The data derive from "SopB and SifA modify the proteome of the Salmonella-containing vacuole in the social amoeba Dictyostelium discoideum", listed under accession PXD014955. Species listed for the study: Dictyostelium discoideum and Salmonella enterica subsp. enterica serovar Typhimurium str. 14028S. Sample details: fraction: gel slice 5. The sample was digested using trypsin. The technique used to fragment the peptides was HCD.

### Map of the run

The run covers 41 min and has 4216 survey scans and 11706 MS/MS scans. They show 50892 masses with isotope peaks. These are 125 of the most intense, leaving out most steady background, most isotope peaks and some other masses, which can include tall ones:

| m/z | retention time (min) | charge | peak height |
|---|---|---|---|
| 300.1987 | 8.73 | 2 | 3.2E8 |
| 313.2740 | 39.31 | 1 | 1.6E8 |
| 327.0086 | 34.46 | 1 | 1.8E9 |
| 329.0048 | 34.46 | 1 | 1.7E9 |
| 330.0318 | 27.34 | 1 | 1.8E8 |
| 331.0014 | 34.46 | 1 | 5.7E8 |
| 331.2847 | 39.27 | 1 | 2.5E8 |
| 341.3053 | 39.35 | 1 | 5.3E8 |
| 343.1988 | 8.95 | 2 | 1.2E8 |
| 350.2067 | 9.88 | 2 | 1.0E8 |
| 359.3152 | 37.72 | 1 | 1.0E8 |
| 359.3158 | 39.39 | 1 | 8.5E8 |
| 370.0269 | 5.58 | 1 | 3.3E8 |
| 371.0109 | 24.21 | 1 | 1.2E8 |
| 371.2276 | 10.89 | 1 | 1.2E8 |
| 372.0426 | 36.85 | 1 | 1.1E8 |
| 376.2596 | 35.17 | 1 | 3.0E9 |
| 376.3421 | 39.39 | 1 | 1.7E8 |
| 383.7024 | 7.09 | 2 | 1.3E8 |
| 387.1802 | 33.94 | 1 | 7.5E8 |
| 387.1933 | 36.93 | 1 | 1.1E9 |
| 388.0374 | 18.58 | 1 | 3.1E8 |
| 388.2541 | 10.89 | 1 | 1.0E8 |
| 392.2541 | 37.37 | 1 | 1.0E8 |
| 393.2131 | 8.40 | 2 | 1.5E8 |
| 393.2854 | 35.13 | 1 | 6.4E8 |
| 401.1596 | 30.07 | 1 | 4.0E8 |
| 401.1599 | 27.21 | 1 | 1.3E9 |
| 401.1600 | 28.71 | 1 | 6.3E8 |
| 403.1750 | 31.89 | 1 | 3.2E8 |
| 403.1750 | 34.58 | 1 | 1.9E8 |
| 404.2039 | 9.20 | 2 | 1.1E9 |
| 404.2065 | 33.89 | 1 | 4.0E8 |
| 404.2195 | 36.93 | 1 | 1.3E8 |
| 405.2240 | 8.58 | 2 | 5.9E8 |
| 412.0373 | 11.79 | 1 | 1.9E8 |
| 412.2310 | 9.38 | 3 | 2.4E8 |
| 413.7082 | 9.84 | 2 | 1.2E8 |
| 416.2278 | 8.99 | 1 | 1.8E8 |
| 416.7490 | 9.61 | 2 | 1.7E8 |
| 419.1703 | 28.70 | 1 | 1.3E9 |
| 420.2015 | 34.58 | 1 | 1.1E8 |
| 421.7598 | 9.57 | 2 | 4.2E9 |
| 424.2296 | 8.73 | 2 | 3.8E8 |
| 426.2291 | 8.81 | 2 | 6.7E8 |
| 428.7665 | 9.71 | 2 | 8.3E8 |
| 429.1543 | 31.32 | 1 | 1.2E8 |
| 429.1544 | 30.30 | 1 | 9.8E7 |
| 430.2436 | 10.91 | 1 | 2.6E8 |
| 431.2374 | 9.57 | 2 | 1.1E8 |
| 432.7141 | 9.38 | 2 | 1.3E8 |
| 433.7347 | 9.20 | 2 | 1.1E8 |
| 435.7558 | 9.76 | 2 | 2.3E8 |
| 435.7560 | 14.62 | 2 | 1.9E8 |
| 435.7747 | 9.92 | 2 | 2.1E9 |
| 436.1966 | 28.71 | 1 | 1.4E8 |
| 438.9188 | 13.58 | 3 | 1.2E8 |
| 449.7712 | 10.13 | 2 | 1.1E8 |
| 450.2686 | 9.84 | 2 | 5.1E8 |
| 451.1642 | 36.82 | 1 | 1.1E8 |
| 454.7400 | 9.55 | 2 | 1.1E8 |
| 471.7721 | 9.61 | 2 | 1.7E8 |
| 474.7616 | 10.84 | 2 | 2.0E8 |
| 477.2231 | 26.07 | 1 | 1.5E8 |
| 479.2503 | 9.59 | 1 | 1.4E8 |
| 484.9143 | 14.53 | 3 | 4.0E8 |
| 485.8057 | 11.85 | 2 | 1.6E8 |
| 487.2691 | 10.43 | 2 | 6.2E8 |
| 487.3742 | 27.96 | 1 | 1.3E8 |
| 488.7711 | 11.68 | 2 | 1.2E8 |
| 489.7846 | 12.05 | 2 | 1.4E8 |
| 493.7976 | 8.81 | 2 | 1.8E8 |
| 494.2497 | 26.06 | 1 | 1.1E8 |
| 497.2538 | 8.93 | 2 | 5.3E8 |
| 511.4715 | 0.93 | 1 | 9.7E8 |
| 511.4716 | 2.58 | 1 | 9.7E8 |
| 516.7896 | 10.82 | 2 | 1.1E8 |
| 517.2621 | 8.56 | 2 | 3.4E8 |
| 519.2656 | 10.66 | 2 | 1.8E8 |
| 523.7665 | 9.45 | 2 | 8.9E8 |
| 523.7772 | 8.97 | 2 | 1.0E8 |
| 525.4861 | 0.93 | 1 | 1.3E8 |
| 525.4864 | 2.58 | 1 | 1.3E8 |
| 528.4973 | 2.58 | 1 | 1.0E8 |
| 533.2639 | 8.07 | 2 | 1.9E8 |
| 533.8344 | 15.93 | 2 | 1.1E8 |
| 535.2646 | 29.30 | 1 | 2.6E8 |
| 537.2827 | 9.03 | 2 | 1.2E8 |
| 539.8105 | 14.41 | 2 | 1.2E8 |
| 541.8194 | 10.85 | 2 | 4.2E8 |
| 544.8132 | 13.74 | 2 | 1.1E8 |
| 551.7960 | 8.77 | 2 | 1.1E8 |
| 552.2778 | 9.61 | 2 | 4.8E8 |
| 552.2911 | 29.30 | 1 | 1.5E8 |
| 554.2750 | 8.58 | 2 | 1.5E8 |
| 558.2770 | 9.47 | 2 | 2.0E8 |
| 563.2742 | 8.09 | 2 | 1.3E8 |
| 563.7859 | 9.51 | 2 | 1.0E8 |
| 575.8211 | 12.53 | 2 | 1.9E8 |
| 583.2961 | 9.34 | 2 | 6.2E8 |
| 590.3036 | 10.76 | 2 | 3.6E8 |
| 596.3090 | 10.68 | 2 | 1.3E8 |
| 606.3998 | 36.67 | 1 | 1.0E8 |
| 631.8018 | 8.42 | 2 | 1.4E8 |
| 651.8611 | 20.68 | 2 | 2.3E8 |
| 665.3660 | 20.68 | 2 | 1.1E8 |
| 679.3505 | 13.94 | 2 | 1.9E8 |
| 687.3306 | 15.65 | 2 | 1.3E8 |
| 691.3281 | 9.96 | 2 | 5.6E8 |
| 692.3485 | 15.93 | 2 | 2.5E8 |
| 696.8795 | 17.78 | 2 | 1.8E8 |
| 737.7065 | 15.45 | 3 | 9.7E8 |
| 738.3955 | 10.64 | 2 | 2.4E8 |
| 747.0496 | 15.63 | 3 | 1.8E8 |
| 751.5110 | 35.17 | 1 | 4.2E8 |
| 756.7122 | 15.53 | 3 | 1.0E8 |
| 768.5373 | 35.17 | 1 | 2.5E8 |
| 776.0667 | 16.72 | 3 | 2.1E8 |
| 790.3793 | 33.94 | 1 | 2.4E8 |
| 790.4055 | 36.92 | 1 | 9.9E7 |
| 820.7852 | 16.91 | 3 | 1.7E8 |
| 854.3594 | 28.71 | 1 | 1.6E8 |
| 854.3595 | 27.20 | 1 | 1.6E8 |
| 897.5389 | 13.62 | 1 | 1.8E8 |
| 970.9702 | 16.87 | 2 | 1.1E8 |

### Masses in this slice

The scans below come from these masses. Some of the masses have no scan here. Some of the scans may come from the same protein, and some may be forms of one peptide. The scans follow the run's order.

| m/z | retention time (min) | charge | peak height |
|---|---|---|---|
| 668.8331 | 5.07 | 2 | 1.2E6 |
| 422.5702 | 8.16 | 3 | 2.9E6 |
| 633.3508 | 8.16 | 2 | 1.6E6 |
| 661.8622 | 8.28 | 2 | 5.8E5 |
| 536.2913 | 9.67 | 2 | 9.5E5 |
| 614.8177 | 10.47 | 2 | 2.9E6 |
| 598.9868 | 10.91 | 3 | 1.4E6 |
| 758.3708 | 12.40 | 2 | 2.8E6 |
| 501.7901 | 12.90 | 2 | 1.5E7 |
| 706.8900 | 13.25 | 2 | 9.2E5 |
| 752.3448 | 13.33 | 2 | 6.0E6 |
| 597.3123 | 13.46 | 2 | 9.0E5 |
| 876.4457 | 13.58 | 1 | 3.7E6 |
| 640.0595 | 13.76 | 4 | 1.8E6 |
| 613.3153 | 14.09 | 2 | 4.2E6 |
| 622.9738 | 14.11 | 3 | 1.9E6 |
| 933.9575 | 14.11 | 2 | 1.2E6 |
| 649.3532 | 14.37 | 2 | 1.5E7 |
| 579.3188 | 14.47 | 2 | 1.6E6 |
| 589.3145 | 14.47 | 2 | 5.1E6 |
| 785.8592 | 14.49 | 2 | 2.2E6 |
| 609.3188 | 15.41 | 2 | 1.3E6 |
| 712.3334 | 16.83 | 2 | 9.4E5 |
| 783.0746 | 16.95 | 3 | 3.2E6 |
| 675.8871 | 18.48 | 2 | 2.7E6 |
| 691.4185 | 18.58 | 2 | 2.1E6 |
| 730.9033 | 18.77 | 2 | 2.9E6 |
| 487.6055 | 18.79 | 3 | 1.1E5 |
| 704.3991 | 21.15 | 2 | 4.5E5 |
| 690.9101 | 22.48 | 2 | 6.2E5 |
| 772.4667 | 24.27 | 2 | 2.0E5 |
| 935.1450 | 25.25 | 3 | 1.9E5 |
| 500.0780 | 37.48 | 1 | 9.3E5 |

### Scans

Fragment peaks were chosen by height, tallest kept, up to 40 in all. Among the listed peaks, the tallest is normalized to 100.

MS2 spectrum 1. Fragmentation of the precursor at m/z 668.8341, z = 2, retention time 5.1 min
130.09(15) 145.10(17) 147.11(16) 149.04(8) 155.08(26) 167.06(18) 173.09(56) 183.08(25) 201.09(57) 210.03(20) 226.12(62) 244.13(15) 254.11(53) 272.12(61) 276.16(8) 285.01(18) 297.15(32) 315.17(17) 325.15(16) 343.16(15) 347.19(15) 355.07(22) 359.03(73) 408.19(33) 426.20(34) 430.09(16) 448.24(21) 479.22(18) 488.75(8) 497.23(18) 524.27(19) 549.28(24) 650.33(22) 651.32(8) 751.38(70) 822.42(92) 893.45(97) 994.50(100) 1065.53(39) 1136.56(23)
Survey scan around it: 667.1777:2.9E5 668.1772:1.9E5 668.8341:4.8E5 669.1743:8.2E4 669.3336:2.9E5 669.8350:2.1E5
ID: EAAATAATTTTAEK (firm, 99%)
Source protein: Uncharacterized protein (DDB_G0268236, Q55F70)
Assignments: 130.09 -> y1-NH3; 147.11 -> y1; 173.09 -> a2; 183.08 -> b2-H2O; 201.09 -> b2; 244.13 -> a3; 254.11 -> b3-H2O; 272.12 -> b3; 276.16 -> y2; 315.17 -> a4; 325.15 -> b4-H2O; 343.16 -> b4; 347.19 -> y3; 426.20 -> b5-H2O; 448.24 -> y4; 488.75 -> y10-H2O(2+); 497.23 -> b6-H2O; 524.27 -> y11-H2O(2+); 549.28 -> y5; 650.33 -> y6; 751.38 -> y7; 822.42 -> y8; 893.45 -> y9; 994.50 -> y10; 1065.53 -> y11

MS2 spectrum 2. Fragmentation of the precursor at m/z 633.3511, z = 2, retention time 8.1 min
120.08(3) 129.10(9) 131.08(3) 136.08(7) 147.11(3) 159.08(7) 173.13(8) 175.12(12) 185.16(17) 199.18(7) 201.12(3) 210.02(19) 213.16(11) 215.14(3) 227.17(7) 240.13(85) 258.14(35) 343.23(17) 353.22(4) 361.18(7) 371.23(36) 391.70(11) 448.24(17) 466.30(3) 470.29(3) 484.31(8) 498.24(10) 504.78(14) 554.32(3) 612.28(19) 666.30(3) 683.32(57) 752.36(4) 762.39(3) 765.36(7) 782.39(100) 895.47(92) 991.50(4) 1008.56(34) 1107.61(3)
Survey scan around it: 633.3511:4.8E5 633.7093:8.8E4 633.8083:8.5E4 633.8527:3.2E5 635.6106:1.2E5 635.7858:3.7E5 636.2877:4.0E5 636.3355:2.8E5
ID: GTVIIVANHGER (firm, 99%)
Source protein: UTP--glucose-1-phosphate uridylyltransferase 1 (uppA, P08800)
Assignments: 131.08 -> a2; 159.08 -> b2; 173.13 -> int. TV-CO; 175.12 -> y1; 185.16 -> int. VI-CO; 199.18 -> int. II-CO; 201.12 -> int. TV; 213.16 -> int. VI; 227.17 -> int. II; 240.13 -> b3-H2O; 258.14 -> b3; 343.23 -> a4; 353.22 -> b4-H2O; 361.18 -> y3; 371.23 -> b4; 391.70 -> y7(2+); 448.24 -> y8(2+); 466.30 -> b5-H2O; 484.31 -> b5; 498.24 -> y4; 504.78 -> y9(2+); 554.32 -> y10(2+); 612.28 -> y5; 666.30 -> y6-NH3; 683.32 -> y6; 765.36 -> y7-NH3; 782.39 -> y7; 895.47 -> y8; 1008.56 -> y9

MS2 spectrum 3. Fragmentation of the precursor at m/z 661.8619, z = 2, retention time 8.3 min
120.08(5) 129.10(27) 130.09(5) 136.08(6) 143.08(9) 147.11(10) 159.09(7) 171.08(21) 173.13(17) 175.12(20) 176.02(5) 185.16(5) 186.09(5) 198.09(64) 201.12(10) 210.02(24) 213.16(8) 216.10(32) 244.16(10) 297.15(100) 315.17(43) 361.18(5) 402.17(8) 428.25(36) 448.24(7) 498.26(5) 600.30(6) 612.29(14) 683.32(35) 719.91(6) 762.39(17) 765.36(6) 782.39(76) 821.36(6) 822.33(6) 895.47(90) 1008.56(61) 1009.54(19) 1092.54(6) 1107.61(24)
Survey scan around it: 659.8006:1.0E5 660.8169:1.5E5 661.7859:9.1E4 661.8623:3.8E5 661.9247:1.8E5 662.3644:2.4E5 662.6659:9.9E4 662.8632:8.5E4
Against scan 2, this peptide measures about 57.02 Da heavier. The peaks in common include that scan's y1, y3, y5, y6, y7, y8, y8(2+) and y9. Moved by the same mass: that scan's b2 to 216.10, b3 to 315.17, b4 to 428.25.
ID: [+57.0215]-GTVIIVANHGER (fair, 70%)
Source protein: UTP--glucose-1-phosphate uridylyltransferase 1 (uppA, P08800), if the peptide is right
Assignments: 173.13 -> int. TV-CO; 175.12 -> y1; 185.16 -> int. VI-CO; 186.09 -> int. AN; 198.09 -> b2-H2O; 201.12 -> int. TV; 213.16 -> int. VI; 216.10 -> b2; 297.15 -> b3-H2O; 315.17 -> b3; 361.18 -> y3; 428.25 -> b4; 448.24 -> y8(2+); 612.29 -> y5; 683.32 -> y6; 765.36 -> y7-NH3; 782.39 -> y7; 895.47 -> y8; 1008.56 -> y9

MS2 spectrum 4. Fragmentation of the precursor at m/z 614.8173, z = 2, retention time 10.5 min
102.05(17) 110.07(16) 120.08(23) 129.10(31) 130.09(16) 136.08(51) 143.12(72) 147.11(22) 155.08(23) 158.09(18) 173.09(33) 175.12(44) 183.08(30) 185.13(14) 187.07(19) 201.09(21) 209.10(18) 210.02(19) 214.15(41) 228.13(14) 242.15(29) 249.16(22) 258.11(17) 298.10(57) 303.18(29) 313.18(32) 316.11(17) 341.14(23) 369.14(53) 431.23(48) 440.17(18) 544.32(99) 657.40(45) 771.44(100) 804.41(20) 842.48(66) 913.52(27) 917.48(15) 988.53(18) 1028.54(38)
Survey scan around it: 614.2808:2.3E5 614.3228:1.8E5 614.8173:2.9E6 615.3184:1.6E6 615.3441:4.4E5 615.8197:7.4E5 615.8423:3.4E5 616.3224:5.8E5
ID: EADAANILQQR (firm, 99%)
Source protein: 60S ribosomal export protein NMD3 (nmd3, Q55BF2)
Assignments: 102.05 -> a1; 158.09 -> y1-NH3; 173.09 -> a2; 175.12 -> y1; 183.08 -> b2-H2O; 187.07 -> int. AD; 201.09 -> b2; 214.15 -> int. LQ-CO; 228.13 -> int. NI; 242.15 -> int. LQ; 258.11 -> int. ADA; 298.10 -> b3-H2O; 303.18 -> y2; 316.11 -> b3; 369.14 -> b4-H2O; 431.23 -> y3; 440.17 -> b5-H2O; 544.32 -> y4; 657.40 -> y5; 771.44 -> y6; 842.48 -> y7; 913.52 -> y8; 1028.54 -> y9

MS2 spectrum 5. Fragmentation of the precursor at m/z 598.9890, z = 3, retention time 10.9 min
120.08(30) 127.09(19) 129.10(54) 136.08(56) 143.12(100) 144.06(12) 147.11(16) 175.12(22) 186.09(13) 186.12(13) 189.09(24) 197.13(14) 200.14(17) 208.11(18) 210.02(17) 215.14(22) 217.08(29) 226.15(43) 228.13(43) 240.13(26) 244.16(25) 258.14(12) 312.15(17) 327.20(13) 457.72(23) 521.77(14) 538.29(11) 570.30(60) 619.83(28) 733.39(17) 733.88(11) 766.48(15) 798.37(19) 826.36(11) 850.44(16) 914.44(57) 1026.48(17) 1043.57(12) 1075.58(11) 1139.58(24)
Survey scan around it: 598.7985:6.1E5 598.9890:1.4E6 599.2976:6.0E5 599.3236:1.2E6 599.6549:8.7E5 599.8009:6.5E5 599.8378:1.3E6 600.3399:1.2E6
ID: DTLNLVPKPNTPM[+15.9949]NPK (good, 90%)
Source protein: UTP--glucose-1-phosphate uridylyltransferase 1 (uppA, P08800)
Assignments: 129.10 -> y1-H2O; 147.11 -> y1; 189.09 -> a2; 217.08 -> b2; 226.15 -> y2-H2O; 244.16 -> y2; 312.15 -> b3-H2O; 327.20 -> int. NLV; 457.72 -> y8(2+); 521.77 -> y9(2+); 538.29 -> b10-NH3(2+); 570.30 -> y10(2+); 619.83 -> y11(2+); 733.39 -> y13(2+); 850.44 -> y8-CH4SO; 914.44 -> y8; 1075.58 -> b10-NH3; 1139.58 -> y10

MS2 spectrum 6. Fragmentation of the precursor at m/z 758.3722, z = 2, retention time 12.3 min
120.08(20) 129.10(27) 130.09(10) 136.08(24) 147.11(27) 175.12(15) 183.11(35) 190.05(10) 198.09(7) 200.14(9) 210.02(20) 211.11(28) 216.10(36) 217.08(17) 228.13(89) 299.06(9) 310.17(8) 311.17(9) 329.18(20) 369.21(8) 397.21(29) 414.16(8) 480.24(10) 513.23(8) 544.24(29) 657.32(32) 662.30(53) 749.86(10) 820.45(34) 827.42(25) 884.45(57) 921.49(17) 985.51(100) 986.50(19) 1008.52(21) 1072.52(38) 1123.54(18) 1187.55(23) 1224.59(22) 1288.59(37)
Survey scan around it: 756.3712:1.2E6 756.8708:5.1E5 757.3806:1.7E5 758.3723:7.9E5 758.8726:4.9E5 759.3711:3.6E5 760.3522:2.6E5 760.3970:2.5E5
ID: INTDSTGGILM[+15.9949]SYK (firm, 99%)
Source protein: UTP--glucose-1-phosphate uridylyltransferase 1 (uppA, P08800)
Assignments: 129.10 -> y1-H2O; 130.09 -> y1-NH3; 136.08 -> Y immonium; 147.11 -> y1; 198.09 -> int. NT-H2O; 200.14 -> a2; 211.11 -> b2-NH3; 216.10 -> int. NT; 217.08 -> int. TD; 228.13 -> b2; 310.17 -> y2; 311.17 -> b3-H2O; 329.18 -> b3; 397.21 -> y3; 480.24 -> y4-CH4SO; 513.23 -> b5-H2O; 544.24 -> y4; 657.32 -> y5; 749.86 -> p-NH3(2+); 820.45 -> y8-CH4SO; 827.42 -> y7; 884.45 -> y8; 985.51 -> y9; 1008.52 -> y10-CH4SO; 1072.52 -> y10; 1187.55 -> y11; 1288.59 -> y12

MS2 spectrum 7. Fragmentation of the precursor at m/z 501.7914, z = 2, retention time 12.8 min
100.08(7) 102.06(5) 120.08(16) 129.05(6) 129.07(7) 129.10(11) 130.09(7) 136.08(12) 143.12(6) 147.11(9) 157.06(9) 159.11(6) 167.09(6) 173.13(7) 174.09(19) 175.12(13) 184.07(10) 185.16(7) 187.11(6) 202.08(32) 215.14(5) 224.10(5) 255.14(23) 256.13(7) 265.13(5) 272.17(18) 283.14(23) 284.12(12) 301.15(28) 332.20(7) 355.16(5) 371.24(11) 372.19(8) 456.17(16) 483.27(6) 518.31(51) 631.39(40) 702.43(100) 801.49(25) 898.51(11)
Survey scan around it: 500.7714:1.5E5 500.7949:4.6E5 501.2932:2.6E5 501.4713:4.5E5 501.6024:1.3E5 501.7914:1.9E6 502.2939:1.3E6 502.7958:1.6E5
ID: NSVAIFVPR (firm, 99%)
Source protein: UTP--glucose-1-phosphate uridylyltransferase 1 (uppA, P08800)
Assignments: 120.08 -> F immonium; 159.11 -> int. SV-CO; 174.09 -> a2; 175.12 -> y1; 184.07 -> b2-H2O; 187.11 -> int. SV; 202.08 -> b2; 255.14 -> y2-NH3; 272.17 -> y2; 283.14 -> b3-H2O; 284.12 -> b3-NH3; 301.15 -> b3; 332.20 -> int. AIF; 355.16 -> b4-NH3; 371.24 -> y3; 372.19 -> b4; 518.31 -> y4; 631.39 -> y5; 702.43 -> y6; 801.49 -> y7

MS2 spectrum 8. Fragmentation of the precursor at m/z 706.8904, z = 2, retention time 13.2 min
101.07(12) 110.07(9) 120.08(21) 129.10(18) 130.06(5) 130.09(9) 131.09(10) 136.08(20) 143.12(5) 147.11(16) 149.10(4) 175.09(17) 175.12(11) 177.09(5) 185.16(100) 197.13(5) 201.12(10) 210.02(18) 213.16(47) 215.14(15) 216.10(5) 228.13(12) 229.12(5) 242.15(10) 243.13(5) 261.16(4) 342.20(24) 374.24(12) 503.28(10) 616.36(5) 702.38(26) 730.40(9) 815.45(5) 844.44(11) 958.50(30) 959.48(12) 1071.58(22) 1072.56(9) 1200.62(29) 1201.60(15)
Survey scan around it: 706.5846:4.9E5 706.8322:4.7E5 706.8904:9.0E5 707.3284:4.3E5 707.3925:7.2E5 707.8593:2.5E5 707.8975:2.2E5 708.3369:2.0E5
ID: IVEINNNLENLK (firm, 99%)
Source protein: Uncharacterized protein (DDB_G0268236, Q55F70)
Assignments: 129.10 -> y1-H2O; 130.09 -> y1-NH3; 147.11 -> y1; 185.16 -> a2; 201.12 -> int. VE-CO; 213.16 -> b2; 215.14 -> int. EI-CO; 228.13 -> int. IN; 229.12 -> int. VE; 243.13 -> int. EI; 342.20 -> b3; 374.24 -> y3; 503.28 -> y4; 616.36 -> y5; 730.40 -> y6; 844.44 -> y7; 958.50 -> y8; 1071.58 -> y9; 1200.62 -> y10

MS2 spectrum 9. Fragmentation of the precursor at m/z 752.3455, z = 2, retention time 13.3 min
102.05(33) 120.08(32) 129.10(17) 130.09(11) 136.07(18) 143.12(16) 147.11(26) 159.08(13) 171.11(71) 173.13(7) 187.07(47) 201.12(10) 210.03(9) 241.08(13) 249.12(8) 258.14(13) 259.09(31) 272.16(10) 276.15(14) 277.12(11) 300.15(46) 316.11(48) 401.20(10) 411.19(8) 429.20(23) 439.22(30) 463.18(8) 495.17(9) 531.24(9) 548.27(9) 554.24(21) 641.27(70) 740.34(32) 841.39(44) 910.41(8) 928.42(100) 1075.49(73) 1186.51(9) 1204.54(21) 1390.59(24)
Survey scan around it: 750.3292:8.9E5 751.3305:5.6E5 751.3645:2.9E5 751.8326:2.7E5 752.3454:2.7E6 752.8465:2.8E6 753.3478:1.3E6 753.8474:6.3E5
ID: LGEEFSTVSDYEK (firm, 99%)
Source protein: UTP--glucose-1-phosphate uridylyltransferase 1 (uppA, P08800)
Assignments: 102.05 -> E immonium; 120.08 -> F immonium; 129.10 -> y1-H2O; 130.09 -> y1-NH3; 136.07 -> Y immonium; 143.12 -> a2; 147.11 -> y1; 159.08 -> int. GE-CO; 171.11 -> b2; 173.13 -> int. TV-CO; 187.07 -> int. GE; 201.12 -> int. TV; 241.08 -> int. EE-H2O; 249.12 -> int. EF-CO; 258.14 -> y2-H2O; 259.09 -> int. EE; 272.16 -> a3; 276.15 -> y2; 277.12 -> int. EF; 300.15 -> b3; 316.11 -> int. GEE; 401.20 -> a4; 411.19 -> b4-H2O; 429.20 -> b4; 439.22 -> y3; 463.18 -> int. GEEF; 495.17 -> int. SDYE; 554.24 -> y4; 641.27 -> y5; 740.34 -> y6; 841.39 -> y7; 910.41 -> y8-H2O; 928.42 -> y8; 1075.49 -> y9; 1186.51 -> y10-H2O; 1204.54 -> y10; 1390.59 -> y12

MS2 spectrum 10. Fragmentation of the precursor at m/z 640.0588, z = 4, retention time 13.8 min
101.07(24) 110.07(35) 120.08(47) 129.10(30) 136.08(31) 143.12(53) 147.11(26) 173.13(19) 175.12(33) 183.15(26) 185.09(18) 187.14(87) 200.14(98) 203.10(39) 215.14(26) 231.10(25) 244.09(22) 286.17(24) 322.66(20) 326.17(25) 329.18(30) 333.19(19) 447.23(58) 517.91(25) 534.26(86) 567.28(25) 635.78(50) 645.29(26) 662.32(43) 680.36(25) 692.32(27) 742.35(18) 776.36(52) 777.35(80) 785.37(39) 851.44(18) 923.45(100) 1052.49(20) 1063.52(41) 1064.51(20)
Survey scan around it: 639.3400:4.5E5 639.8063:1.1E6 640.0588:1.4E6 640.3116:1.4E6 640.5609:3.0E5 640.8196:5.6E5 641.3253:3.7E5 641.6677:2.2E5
ID: TEM[+15.9949]VDYHQLHLVSPIDQSNASR picked at isotope +1 (good, 90%)
Source protein: UTP--glucose-1-phosphate uridylyltransferase 1 (uppA, P08800)
Assignments: 101.07 -> Q immonium; 110.07 -> H immonium; 136.08 -> Y immonium; 175.12 -> y1; 185.09 -> int. SP; 203.10 -> a2; 231.10 -> b2; 244.09 -> int. DQ; 322.66 -> y6-H2O(2+); 326.17 -> int. PID; 333.19 -> y3; 447.23 -> y4; 534.26 -> y5; 635.78 -> b10(2+); 645.29 -> y6-NH3; 662.32 -> y6; 692.32 -> b11(2+); 776.36 -> b13-H2O(2+); 777.35 -> y7; 785.37 -> b13(2+)

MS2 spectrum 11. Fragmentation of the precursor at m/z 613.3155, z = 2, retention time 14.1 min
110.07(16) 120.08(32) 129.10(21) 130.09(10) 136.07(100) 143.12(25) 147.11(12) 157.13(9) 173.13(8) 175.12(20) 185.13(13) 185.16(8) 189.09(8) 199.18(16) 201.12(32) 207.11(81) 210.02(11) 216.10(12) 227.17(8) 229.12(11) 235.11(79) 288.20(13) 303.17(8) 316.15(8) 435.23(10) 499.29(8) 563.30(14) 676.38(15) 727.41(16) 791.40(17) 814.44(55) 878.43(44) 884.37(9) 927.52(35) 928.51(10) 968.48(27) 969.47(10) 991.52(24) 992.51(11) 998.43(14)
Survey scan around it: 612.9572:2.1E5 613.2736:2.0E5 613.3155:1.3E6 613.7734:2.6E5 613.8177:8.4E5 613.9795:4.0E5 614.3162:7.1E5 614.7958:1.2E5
ID: YALSDIQLM[+15.9949]R (good, 95%)
Source protein: 60S ribosomal export protein NMD3 (nmd3, Q55BF2)
Assignments: 136.07 -> Y immonium; 157.13 -> int. AL-CO; 173.13 -> int. LS-CO; 175.12 -> y1; 185.13 -> int. AL; 201.12 -> int. LS; 207.11 -> a2; 229.12 -> int. DI; 235.11 -> b2; 316.15 -> int. LSD; 435.23 -> y3; 499.29 -> y4-CH4SO; 563.30 -> y4; 676.38 -> y5; 814.44 -> y7-CH4SO; 878.43 -> y7; 927.52 -> y8-CH4SO; 991.52 -> y8

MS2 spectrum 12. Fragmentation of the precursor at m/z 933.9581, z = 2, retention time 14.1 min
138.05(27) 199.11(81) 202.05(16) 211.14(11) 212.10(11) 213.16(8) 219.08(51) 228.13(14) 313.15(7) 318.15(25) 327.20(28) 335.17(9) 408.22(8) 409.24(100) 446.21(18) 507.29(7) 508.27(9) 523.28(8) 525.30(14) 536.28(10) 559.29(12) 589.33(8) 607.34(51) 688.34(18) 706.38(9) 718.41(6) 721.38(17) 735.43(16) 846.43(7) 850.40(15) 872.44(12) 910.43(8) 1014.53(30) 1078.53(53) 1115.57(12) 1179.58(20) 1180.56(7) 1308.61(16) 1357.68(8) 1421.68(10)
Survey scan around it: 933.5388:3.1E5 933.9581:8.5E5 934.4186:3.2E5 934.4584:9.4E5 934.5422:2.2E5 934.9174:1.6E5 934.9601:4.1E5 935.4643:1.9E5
ID: AM[+15.9949]VQLETPAGM[+15.9949]GIQNFK (firm, 99%)
Source protein: UTP--glucose-1-phosphate uridylyltransferase 1 (uppA, P08800)
Assignments: 219.08 -> b2; 318.15 -> b3; 408.22 -> y3; 446.21 -> b4; 536.28 -> y4; 559.29 -> b5; 688.34 -> b6; 706.38 -> y6; 910.43 -> y8; 1014.53 -> y10-CH4SO; 1078.53 -> y10; 1115.57 -> y11-CH4SO; 1179.58 -> y11; 1308.61 -> y12; 1421.68 -> y13

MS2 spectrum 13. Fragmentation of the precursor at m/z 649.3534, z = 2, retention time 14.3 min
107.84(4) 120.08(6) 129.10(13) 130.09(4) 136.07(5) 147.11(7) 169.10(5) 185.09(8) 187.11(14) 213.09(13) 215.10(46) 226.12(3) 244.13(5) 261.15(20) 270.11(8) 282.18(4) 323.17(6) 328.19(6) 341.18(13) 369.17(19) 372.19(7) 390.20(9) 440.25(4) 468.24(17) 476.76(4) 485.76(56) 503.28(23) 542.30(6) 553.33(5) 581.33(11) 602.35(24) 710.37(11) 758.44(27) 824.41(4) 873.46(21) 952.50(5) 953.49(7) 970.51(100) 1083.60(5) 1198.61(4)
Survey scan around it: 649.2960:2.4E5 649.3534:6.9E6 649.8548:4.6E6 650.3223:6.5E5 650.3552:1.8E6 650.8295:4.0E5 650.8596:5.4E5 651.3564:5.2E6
ID: VDIPDGVVLENK (firm, 99%)
Source protein: UTP--glucose-1-phosphate uridylyltransferase 1 (uppA, P08800)
Assignments: 129.10 -> y1-H2O; 130.09 -> y1-NH3; 147.11 -> y1; 185.09 -> int. PD-CO; 187.11 -> a2; 213.09 -> int. PD; 215.10 -> b2; 244.13 -> y2-NH3; 261.15 -> y2; 270.11 -> int. PDG; 328.19 -> b3; 369.17 -> int. PDGV; 372.19 -> y3-H2O; 390.20 -> y3; 468.24 -> int. PDGVV; 476.76 -> y9-H2O(2+); 485.76 -> y9(2+); 503.28 -> y4; 542.30 -> y10(2+); 581.33 -> int. PDGVVL; 602.35 -> y5; 758.44 -> y7; 873.46 -> y8; 952.50 -> y9-H2O; 953.49 -> y9-NH3; 970.51 -> y9; 1083.60 -> y10

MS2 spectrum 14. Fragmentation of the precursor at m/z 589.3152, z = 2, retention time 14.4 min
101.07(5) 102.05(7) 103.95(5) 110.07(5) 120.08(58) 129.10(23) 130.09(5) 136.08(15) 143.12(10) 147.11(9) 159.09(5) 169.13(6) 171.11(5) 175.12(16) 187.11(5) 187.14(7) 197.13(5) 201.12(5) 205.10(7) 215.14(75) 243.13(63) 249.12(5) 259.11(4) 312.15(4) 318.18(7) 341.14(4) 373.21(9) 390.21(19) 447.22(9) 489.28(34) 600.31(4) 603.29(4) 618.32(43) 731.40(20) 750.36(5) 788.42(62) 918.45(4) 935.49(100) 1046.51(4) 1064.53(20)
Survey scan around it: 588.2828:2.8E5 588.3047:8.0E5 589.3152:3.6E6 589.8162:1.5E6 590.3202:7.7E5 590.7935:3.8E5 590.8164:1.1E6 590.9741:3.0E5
ID: IEFGLEVTNR (firm, 99%)
Source protein: UTP--glucose-1-phosphate uridylyltransferase 1 (uppA, P08800)
Assignments: 102.05 -> E immonium; 120.08 -> F immonium; 143.12 -> int. GL-CO; 171.11 -> int. GL; 175.12 -> y1; 201.12 -> int. VT; 205.10 -> int. FG; 215.14 -> a2; 243.13 -> b2; 318.18 -> int. FGL; 447.22 -> b4; 489.28 -> y4; 600.31 -> y5-H2O; 618.32 -> y5; 731.40 -> y6; 788.42 -> b7; 935.49 -> y8; 1064.53 -> y9

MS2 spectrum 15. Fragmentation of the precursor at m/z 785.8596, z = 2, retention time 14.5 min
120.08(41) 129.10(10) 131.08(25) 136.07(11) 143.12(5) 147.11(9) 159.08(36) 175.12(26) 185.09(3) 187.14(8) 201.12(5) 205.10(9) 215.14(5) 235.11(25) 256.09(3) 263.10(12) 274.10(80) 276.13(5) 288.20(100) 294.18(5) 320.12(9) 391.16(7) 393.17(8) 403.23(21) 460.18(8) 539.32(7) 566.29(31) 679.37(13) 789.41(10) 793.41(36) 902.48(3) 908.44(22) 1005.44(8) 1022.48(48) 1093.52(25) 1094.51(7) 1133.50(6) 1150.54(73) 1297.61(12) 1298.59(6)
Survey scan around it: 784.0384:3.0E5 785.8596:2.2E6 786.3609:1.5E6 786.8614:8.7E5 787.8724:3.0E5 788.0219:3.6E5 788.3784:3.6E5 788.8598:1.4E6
ID: SADFGANDNIYDIR (firm, 99%)
Source protein: 60S ribosomal export protein NMD3 (nmd3, Q55BF2)
Assignments: 120.08 -> F immonium; 131.08 -> a2; 136.07 -> Y immonium; 159.08 -> b2; 175.12 -> y1; 205.10 -> int. FG; 235.11 -> int. DF-CO; 256.09 -> b3-H2O; 263.10 -> int. DF; 274.10 -> b3; 276.13 -> int. FGA; 288.20 -> y2; 320.12 -> int. DFG; 391.16 -> int. ADFG; 403.23 -> y3; 460.18 -> b5-H2O; 566.29 -> y4; 679.37 -> y5; 793.41 -> y6; 908.44 -> y7; 1022.48 -> y8; 1093.52 -> y9; 1150.54 -> y10; 1297.61 -> y11

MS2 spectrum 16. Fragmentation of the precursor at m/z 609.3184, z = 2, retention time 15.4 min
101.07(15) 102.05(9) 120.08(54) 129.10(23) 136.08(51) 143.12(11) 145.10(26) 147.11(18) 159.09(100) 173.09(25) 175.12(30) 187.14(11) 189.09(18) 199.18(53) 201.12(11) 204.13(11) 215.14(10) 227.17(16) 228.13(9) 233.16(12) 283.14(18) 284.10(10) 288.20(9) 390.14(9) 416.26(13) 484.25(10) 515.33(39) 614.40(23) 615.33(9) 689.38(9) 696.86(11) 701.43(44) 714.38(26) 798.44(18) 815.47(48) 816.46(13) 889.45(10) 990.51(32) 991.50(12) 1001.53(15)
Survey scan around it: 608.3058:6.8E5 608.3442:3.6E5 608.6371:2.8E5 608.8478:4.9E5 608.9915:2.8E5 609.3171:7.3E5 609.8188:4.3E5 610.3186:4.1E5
ID: DTWNSVVQLR (firm, 99%)
Source protein: 60S ribosomal export protein NMD3 (nmd3, Q55BF2)
Assignments: 101.07 -> Q immonium; 159.09 -> W immonium; 175.12 -> y1; 189.09 -> a2; 228.13 -> int. VQ; 288.20 -> y2; 416.26 -> y3; 515.33 -> y4; 614.40 -> y5; 701.43 -> y6; 798.44 -> y7-NH3; 815.47 -> y7

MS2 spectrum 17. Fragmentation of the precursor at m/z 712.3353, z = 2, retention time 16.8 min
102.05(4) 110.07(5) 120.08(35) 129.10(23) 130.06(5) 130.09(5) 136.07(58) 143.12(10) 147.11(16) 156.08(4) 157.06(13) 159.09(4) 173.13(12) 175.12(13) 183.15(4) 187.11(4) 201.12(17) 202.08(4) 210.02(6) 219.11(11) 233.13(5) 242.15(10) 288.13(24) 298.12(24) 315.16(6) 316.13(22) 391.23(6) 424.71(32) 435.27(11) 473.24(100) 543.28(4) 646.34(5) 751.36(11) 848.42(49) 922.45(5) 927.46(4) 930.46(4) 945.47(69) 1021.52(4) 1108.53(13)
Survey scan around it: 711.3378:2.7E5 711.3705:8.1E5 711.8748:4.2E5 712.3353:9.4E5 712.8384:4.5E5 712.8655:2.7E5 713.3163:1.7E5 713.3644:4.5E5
ID: EWYPPGSGDIFR (good, 95%)
Source protein: UTP--glucose-1-phosphate uridylyltransferase 1 (uppA, P08800)
Assignments: 102.05 -> a1; 120.08 -> F immonium; 136.07 -> Y immonium; 159.09 -> W immonium; 175.12 -> y1; 202.08 -> int. GSG; 288.13 -> a2; 298.12 -> b2-H2O; 316.13 -> b2; 424.71 -> y8(2+); 435.27 -> y3; 473.24 -> y9(2+); 848.42 -> y8; 927.46 -> y9-H2O; 945.47 -> y9; 1108.53 -> y10

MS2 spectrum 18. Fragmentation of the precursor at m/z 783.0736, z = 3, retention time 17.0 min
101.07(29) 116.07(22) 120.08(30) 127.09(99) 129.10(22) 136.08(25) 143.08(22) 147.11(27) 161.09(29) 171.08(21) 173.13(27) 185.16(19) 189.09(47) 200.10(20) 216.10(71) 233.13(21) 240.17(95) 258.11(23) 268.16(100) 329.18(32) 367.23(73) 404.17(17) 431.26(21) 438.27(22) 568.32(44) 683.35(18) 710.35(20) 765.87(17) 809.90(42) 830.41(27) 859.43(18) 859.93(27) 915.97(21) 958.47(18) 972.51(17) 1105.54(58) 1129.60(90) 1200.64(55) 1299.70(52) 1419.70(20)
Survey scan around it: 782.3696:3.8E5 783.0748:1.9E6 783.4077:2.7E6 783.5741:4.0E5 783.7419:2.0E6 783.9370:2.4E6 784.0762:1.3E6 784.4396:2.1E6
ID: STSQLLVAQSNIFQFDHGQVK (firm, 99%)
Source protein: UTP--glucose-1-phosphate uridylyltransferase 1 (uppA, P08800)
Assignments: 101.07 -> Q immonium; 120.08 -> F immonium; 129.10 -> y1-H2O; 147.11 -> y1; 161.09 -> a2; 171.08 -> b2-H2O; 189.09 -> b2; 200.10 -> int. AQ; 216.10 -> int. SQ; 258.11 -> b3-H2O; 329.18 -> int. SQL; 404.17 -> b4; 431.26 -> y4; 568.32 -> y5; 683.35 -> y6; 710.35 -> y12(2+); 765.87 -> y13-NH3(2+); 809.90 -> y14(2+); 830.41 -> y7; 859.43 -> y15(2+); 859.93 -> y15(2+) 13C; 915.97 -> y16(2+); 958.47 -> y8; 972.51 -> y17(2+); 1105.54 -> y9; 1419.70 -> y12

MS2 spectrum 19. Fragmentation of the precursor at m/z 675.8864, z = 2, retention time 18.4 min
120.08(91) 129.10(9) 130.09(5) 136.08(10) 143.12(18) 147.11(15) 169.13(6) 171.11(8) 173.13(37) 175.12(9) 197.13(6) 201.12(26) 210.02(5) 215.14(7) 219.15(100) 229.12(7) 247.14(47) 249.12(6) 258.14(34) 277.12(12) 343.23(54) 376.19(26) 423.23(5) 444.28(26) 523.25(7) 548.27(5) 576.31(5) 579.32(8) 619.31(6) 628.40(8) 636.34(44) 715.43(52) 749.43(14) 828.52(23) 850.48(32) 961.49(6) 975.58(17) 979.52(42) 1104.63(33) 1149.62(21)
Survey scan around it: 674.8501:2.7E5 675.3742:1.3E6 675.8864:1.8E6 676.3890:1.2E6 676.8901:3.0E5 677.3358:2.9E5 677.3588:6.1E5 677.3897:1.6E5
ID: FVEFISAITPVK (firm, 99%)
Source protein: 60S ribosomal export protein NMD3 (nmd3, Q55BF2)
Assignments: 120.08 -> F immonium; 129.10 -> y1-H2O; 130.09 -> y1-NH3; 147.11 -> y1; 169.13 -> int. PV-CO; 173.13 -> int. IS-CO; 197.13 -> int. PV; 201.12 -> int. IS; 215.14 -> int. IT; 219.15 -> a2; 229.12 -> int. VE; 247.14 -> b2; 249.12 -> int. EF-CO; 277.12 -> int. EF; 343.23 -> y3; 376.19 -> b3; 444.28 -> y4; 523.25 -> b4; 628.40 -> y6; 715.43 -> y7; 828.52 -> y8; 975.58 -> y9; 1104.63 -> y10

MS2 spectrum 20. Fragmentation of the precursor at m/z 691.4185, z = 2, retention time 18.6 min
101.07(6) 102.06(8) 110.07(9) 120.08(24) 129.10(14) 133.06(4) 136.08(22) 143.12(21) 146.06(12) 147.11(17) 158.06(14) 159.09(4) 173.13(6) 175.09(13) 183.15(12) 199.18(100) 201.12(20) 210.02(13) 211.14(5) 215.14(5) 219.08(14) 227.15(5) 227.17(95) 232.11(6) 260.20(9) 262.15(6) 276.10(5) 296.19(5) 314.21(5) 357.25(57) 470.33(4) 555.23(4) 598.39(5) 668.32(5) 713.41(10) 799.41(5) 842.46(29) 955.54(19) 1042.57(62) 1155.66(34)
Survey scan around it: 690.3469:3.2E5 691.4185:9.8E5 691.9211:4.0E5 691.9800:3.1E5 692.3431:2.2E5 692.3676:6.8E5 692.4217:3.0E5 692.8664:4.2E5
ID: ILISLEDQLPIK (firm, 99%)
Source protein: Uncharacterized protein (DDB_G0268236, Q55F70)
Assignments: 101.07 -> Q immonium; 102.06 -> E immonium; 129.10 -> y1-H2O; 147.11 -> y1; 173.13 -> int. IS-CO; 183.15 -> int. LP-CO; 199.18 -> a2; 201.12 -> int. IS; 211.14 -> int. LP; 227.17 -> b2; 260.20 -> y2; 296.19 -> int. LIS-H2O; 314.21 -> int. LIS; 357.25 -> y3; 470.33 -> y4; 598.39 -> y5; 713.41 -> y6; 842.46 -> y7; 955.54 -> y8; 1042.57 -> y9; 1155.66 -> y10

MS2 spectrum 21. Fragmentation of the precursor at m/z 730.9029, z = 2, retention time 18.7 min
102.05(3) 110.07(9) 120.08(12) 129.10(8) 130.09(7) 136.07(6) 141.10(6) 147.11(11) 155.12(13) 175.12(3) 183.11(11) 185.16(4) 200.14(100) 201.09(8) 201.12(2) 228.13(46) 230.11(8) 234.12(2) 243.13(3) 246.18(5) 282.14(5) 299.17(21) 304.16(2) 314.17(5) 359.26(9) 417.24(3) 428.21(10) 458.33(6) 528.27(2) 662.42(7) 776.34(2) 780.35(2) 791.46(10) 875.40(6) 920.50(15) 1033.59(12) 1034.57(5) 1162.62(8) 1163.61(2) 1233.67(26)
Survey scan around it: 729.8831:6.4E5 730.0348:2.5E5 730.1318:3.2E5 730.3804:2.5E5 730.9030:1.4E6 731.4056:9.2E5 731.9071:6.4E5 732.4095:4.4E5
ID: NIAEIEEGFVLVK (firm, 99%)
Source protein: Uncharacterized protein (DDB_G0268236, Q55F70)
Assignments: 102.05 -> E immonium; 120.08 -> F immonium; 129.10 -> y1-H2O; 130.09 -> y1-NH3; 147.11 -> y1; 200.14 -> a2; 201.09 -> int. AE; 228.13 -> b2; 243.13 -> int. EI; 246.18 -> y2; 282.14 -> b3-NH3; 299.17 -> b3; 304.16 -> int. GFV; 314.17 -> int. IAE; 359.26 -> y3; 417.24 -> int. GFVL; 428.21 -> b4; 458.33 -> y4; 662.42 -> y6; 791.46 -> y7; 920.50 -> y8; 1033.59 -> y9; 1162.62 -> y10; 1233.67 -> y11

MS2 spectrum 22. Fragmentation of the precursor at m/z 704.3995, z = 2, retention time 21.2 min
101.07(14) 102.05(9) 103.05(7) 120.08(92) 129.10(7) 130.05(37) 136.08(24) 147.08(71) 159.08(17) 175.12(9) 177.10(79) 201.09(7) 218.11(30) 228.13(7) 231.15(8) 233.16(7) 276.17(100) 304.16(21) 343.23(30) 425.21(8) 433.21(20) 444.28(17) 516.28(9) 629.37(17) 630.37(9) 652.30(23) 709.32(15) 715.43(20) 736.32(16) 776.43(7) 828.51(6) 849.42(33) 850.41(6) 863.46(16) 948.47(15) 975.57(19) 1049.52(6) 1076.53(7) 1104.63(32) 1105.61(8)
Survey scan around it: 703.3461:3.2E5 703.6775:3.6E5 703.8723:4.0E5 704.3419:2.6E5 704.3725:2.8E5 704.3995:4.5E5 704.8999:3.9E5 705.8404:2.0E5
Compared with scan 19, this peptide measures about 57.03 Da heavier. Recurring here: that scan's y3, y4, y7, y8 and y10. Shifted by that mass: that scan's b2 to 304.16, b3 to 433.21.
ID: [+57.0215]-FVEFISAITPVK (fair, 70%)
Source protein: 60S ribosomal export protein NMD3 (nmd3, Q55BF2), if the peptide is right
Assignments: 102.05 -> E immonium; 120.08 -> F immonium; 129.10 -> y1-H2O; 159.08 -> int. SA; 177.10 -> a1; 276.17 -> a2; 304.16 -> b2; 343.23 -> y3; 433.21 -> b3; 444.28 -> y4; 715.43 -> y7; 828.51 -> y8; 1104.63 -> y10

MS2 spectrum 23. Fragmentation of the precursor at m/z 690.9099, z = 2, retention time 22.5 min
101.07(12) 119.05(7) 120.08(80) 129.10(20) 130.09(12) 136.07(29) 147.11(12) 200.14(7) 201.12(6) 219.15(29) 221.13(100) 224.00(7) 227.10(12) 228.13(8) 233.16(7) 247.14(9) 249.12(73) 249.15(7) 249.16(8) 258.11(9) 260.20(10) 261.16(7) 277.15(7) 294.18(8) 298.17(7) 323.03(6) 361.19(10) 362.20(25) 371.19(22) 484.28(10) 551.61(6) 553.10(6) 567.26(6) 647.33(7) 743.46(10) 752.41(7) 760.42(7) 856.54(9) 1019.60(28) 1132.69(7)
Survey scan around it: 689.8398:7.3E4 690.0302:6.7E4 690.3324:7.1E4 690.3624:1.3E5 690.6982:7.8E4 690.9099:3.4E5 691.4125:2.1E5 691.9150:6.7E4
ID: TFLYIEQLILK (firm, 99%)
Source protein: 60S ribosomal export protein NMD3 (nmd3, Q55BF2)
Assignments: 101.07 -> Q immonium; 120.08 -> F immonium; 129.10 -> y1-H2O; 130.09 -> y1-NH3; 136.07 -> Y immonium; 147.11 -> y1; 221.13 -> a2; 233.16 -> int. FL-CO; 249.12 -> b2; 249.16 -> int. LY-CO; 258.11 -> int. EQ; 260.20 -> y2; 261.16 -> int. FL; 277.15 -> int. LY; 362.20 -> b3; 371.19 -> int. IEQ; 743.46 -> y6; 856.54 -> y7; 1019.60 -> y8; 1132.69 -> y9

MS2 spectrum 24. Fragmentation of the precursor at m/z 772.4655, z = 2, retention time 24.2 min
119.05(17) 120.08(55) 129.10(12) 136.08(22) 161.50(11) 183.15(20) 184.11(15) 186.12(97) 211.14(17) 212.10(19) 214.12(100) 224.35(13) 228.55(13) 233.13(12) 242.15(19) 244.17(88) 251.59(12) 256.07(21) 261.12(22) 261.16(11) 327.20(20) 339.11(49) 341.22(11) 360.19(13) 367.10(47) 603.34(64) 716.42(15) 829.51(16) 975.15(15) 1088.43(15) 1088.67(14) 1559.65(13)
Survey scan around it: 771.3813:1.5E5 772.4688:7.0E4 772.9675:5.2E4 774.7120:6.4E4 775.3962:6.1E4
ID: NVIQFLLLPYVPK (good, 95%)
Source protein: TATA-binding protein-associated-factor (taf6, Q54IW7)
Assignments: 120.08 -> F immonium; 129.10 -> y1-H2O; 136.08 -> Y immonium; 183.15 -> int. LP-CO; 186.12 -> a2; 211.14 -> int. LP; 214.12 -> b2; 233.13 -> int. PY-CO; 242.15 -> int. IQ; 244.17 -> y2; 261.12 -> int. PY; 261.16 -> int. FL; 327.20 -> b3; 341.22 -> int. VIQ; 360.19 -> int. PYV; 603.34 -> y5; 716.42 -> y6; 829.51 -> y7

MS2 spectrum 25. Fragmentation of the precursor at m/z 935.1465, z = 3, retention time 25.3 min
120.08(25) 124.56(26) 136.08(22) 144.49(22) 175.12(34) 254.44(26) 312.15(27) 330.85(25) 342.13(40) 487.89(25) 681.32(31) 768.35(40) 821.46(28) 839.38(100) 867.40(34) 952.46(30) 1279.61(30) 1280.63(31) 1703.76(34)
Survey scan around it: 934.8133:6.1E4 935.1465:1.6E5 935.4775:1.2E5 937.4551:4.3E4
ID: IIAESAGISNLPDEIAQQLASDVEYR picked at isotope +1 (good, 90%)
Source protein: TATA-binding protein-associated-factor (taf6, Q54IW7)
Assignments: 136.08 -> Y immonium; 175.12 -> y1; 342.13 -> int. PDE; 681.32 -> y5; 768.35 -> y6; 839.38 -> y7; 867.40 -> y15(2+); 952.46 -> y8; 1279.61 -> y11

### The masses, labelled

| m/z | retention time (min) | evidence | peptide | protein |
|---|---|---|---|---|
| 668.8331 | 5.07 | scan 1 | EAAATAATTTTAEK | Uncharacterized protein (Q55F70) |
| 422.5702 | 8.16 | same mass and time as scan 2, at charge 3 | GTVIIVANHGER | uppA |
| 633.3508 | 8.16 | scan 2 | GTVIIVANHGER | uppA |
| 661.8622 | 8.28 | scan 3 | [+57.0215]-GTVIIVANHGER (uncertain) | uppA, if the peptide is right |
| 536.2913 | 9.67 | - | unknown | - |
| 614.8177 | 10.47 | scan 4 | EADAANILQQR | nmd3 |
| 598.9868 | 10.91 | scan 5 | DTLNLVPKPNTPM[+15.9949]NPK | uppA |
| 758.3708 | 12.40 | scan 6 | INTDSTGGILM[+15.9949]SYK | uppA |
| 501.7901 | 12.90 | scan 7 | NSVAIFVPR | uppA |
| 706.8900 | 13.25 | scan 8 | IVEINNNLENLK | Uncharacterized protein (Q55F70) |
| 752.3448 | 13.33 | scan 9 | LGEEFSTVSDYEK | uppA |
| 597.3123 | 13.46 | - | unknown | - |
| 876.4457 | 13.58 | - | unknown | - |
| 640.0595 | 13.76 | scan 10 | TEM[+15.9949]VDYHQLHLVSPIDQSNASR picked at isotope +1 | uppA |
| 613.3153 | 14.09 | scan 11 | YALSDIQLM[+15.9949]R | nmd3 |
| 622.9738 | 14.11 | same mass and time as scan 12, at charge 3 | AM[+15.9949]VQLETPAGM[+15.9949]GIQNFK | uppA |
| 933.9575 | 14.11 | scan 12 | AM[+15.9949]VQLETPAGM[+15.9949]GIQNFK | uppA |
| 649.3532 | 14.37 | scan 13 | VDIPDGVVLENK | uppA |
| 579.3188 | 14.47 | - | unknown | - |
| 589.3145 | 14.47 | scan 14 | IEFGLEVTNR | uppA |
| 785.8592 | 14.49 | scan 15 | SADFGANDNIYDIR | nmd3 |
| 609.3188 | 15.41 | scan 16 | DTWNSVVQLR | nmd3 |
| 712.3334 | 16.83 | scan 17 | EWYPPGSGDIFR | uppA |
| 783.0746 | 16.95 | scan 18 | STSQLLVAQSNIFQFDHGQVK | uppA |
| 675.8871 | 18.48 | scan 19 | FVEFISAITPVK | nmd3 |
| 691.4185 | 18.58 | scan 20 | ILISLEDQLPIK | Uncharacterized protein (Q55F70) |
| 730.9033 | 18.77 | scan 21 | NIAEIEEGFVLVK | Uncharacterized protein (Q55F70) |
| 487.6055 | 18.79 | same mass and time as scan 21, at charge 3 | NIAEIEEGFVLVK | Uncharacterized protein (Q55F70) |
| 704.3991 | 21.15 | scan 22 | [+57.0215]-FVEFISAITPVK (uncertain) | nmd3, if the peptide is right |
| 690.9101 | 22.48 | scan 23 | TFLYIEQLILK | nmd3 |
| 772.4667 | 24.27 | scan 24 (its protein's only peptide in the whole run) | NVIQFLLLPYVPK | taf6 (rests on one peptide) |
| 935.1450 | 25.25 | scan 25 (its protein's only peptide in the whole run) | IIAESAGISNLPDEIAQQLASDVEYR picked at isotope +1 | taf6 (rests on one peptide) |
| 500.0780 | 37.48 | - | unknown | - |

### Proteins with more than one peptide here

- Scans 1, 8, 20 and 21: 4 peptides of Uncharacterized protein (DDB_G0268236, Q55F70). These scans cover residues 81-92, 148-159, 378-390 and 476-489 of its 529 residues.
- Scans 2, 5, 6, 7, 9, 10, 12, 13, 14, 17 and 18: 11 peptides of UTP--glucose-1-phosphate uridylyltransferase 1 (uppA, P08800). These scans cover residues 95-116, 212-239, 283-306, 367-392, 400-420, 435-447 and 477-500 of its 511 residues. Scan 3 may belong here too.
- Scans 4, 11, 15, 16, 19 and 23: 6 peptides of 60S ribosomal export protein NMD3 (nmd3, Q55BF2). These scans cover residues 147-156, 164-174, 204-215, 327-350 and 456-466 of its 530 residues. Scan 22 may belong here too.
- Scans 24 and 25: 2 peptides of TATA-binding protein-associated-factor (taf6, Q54IW7). These scans cover residues 11-36 and 418-430 of its 542 residues.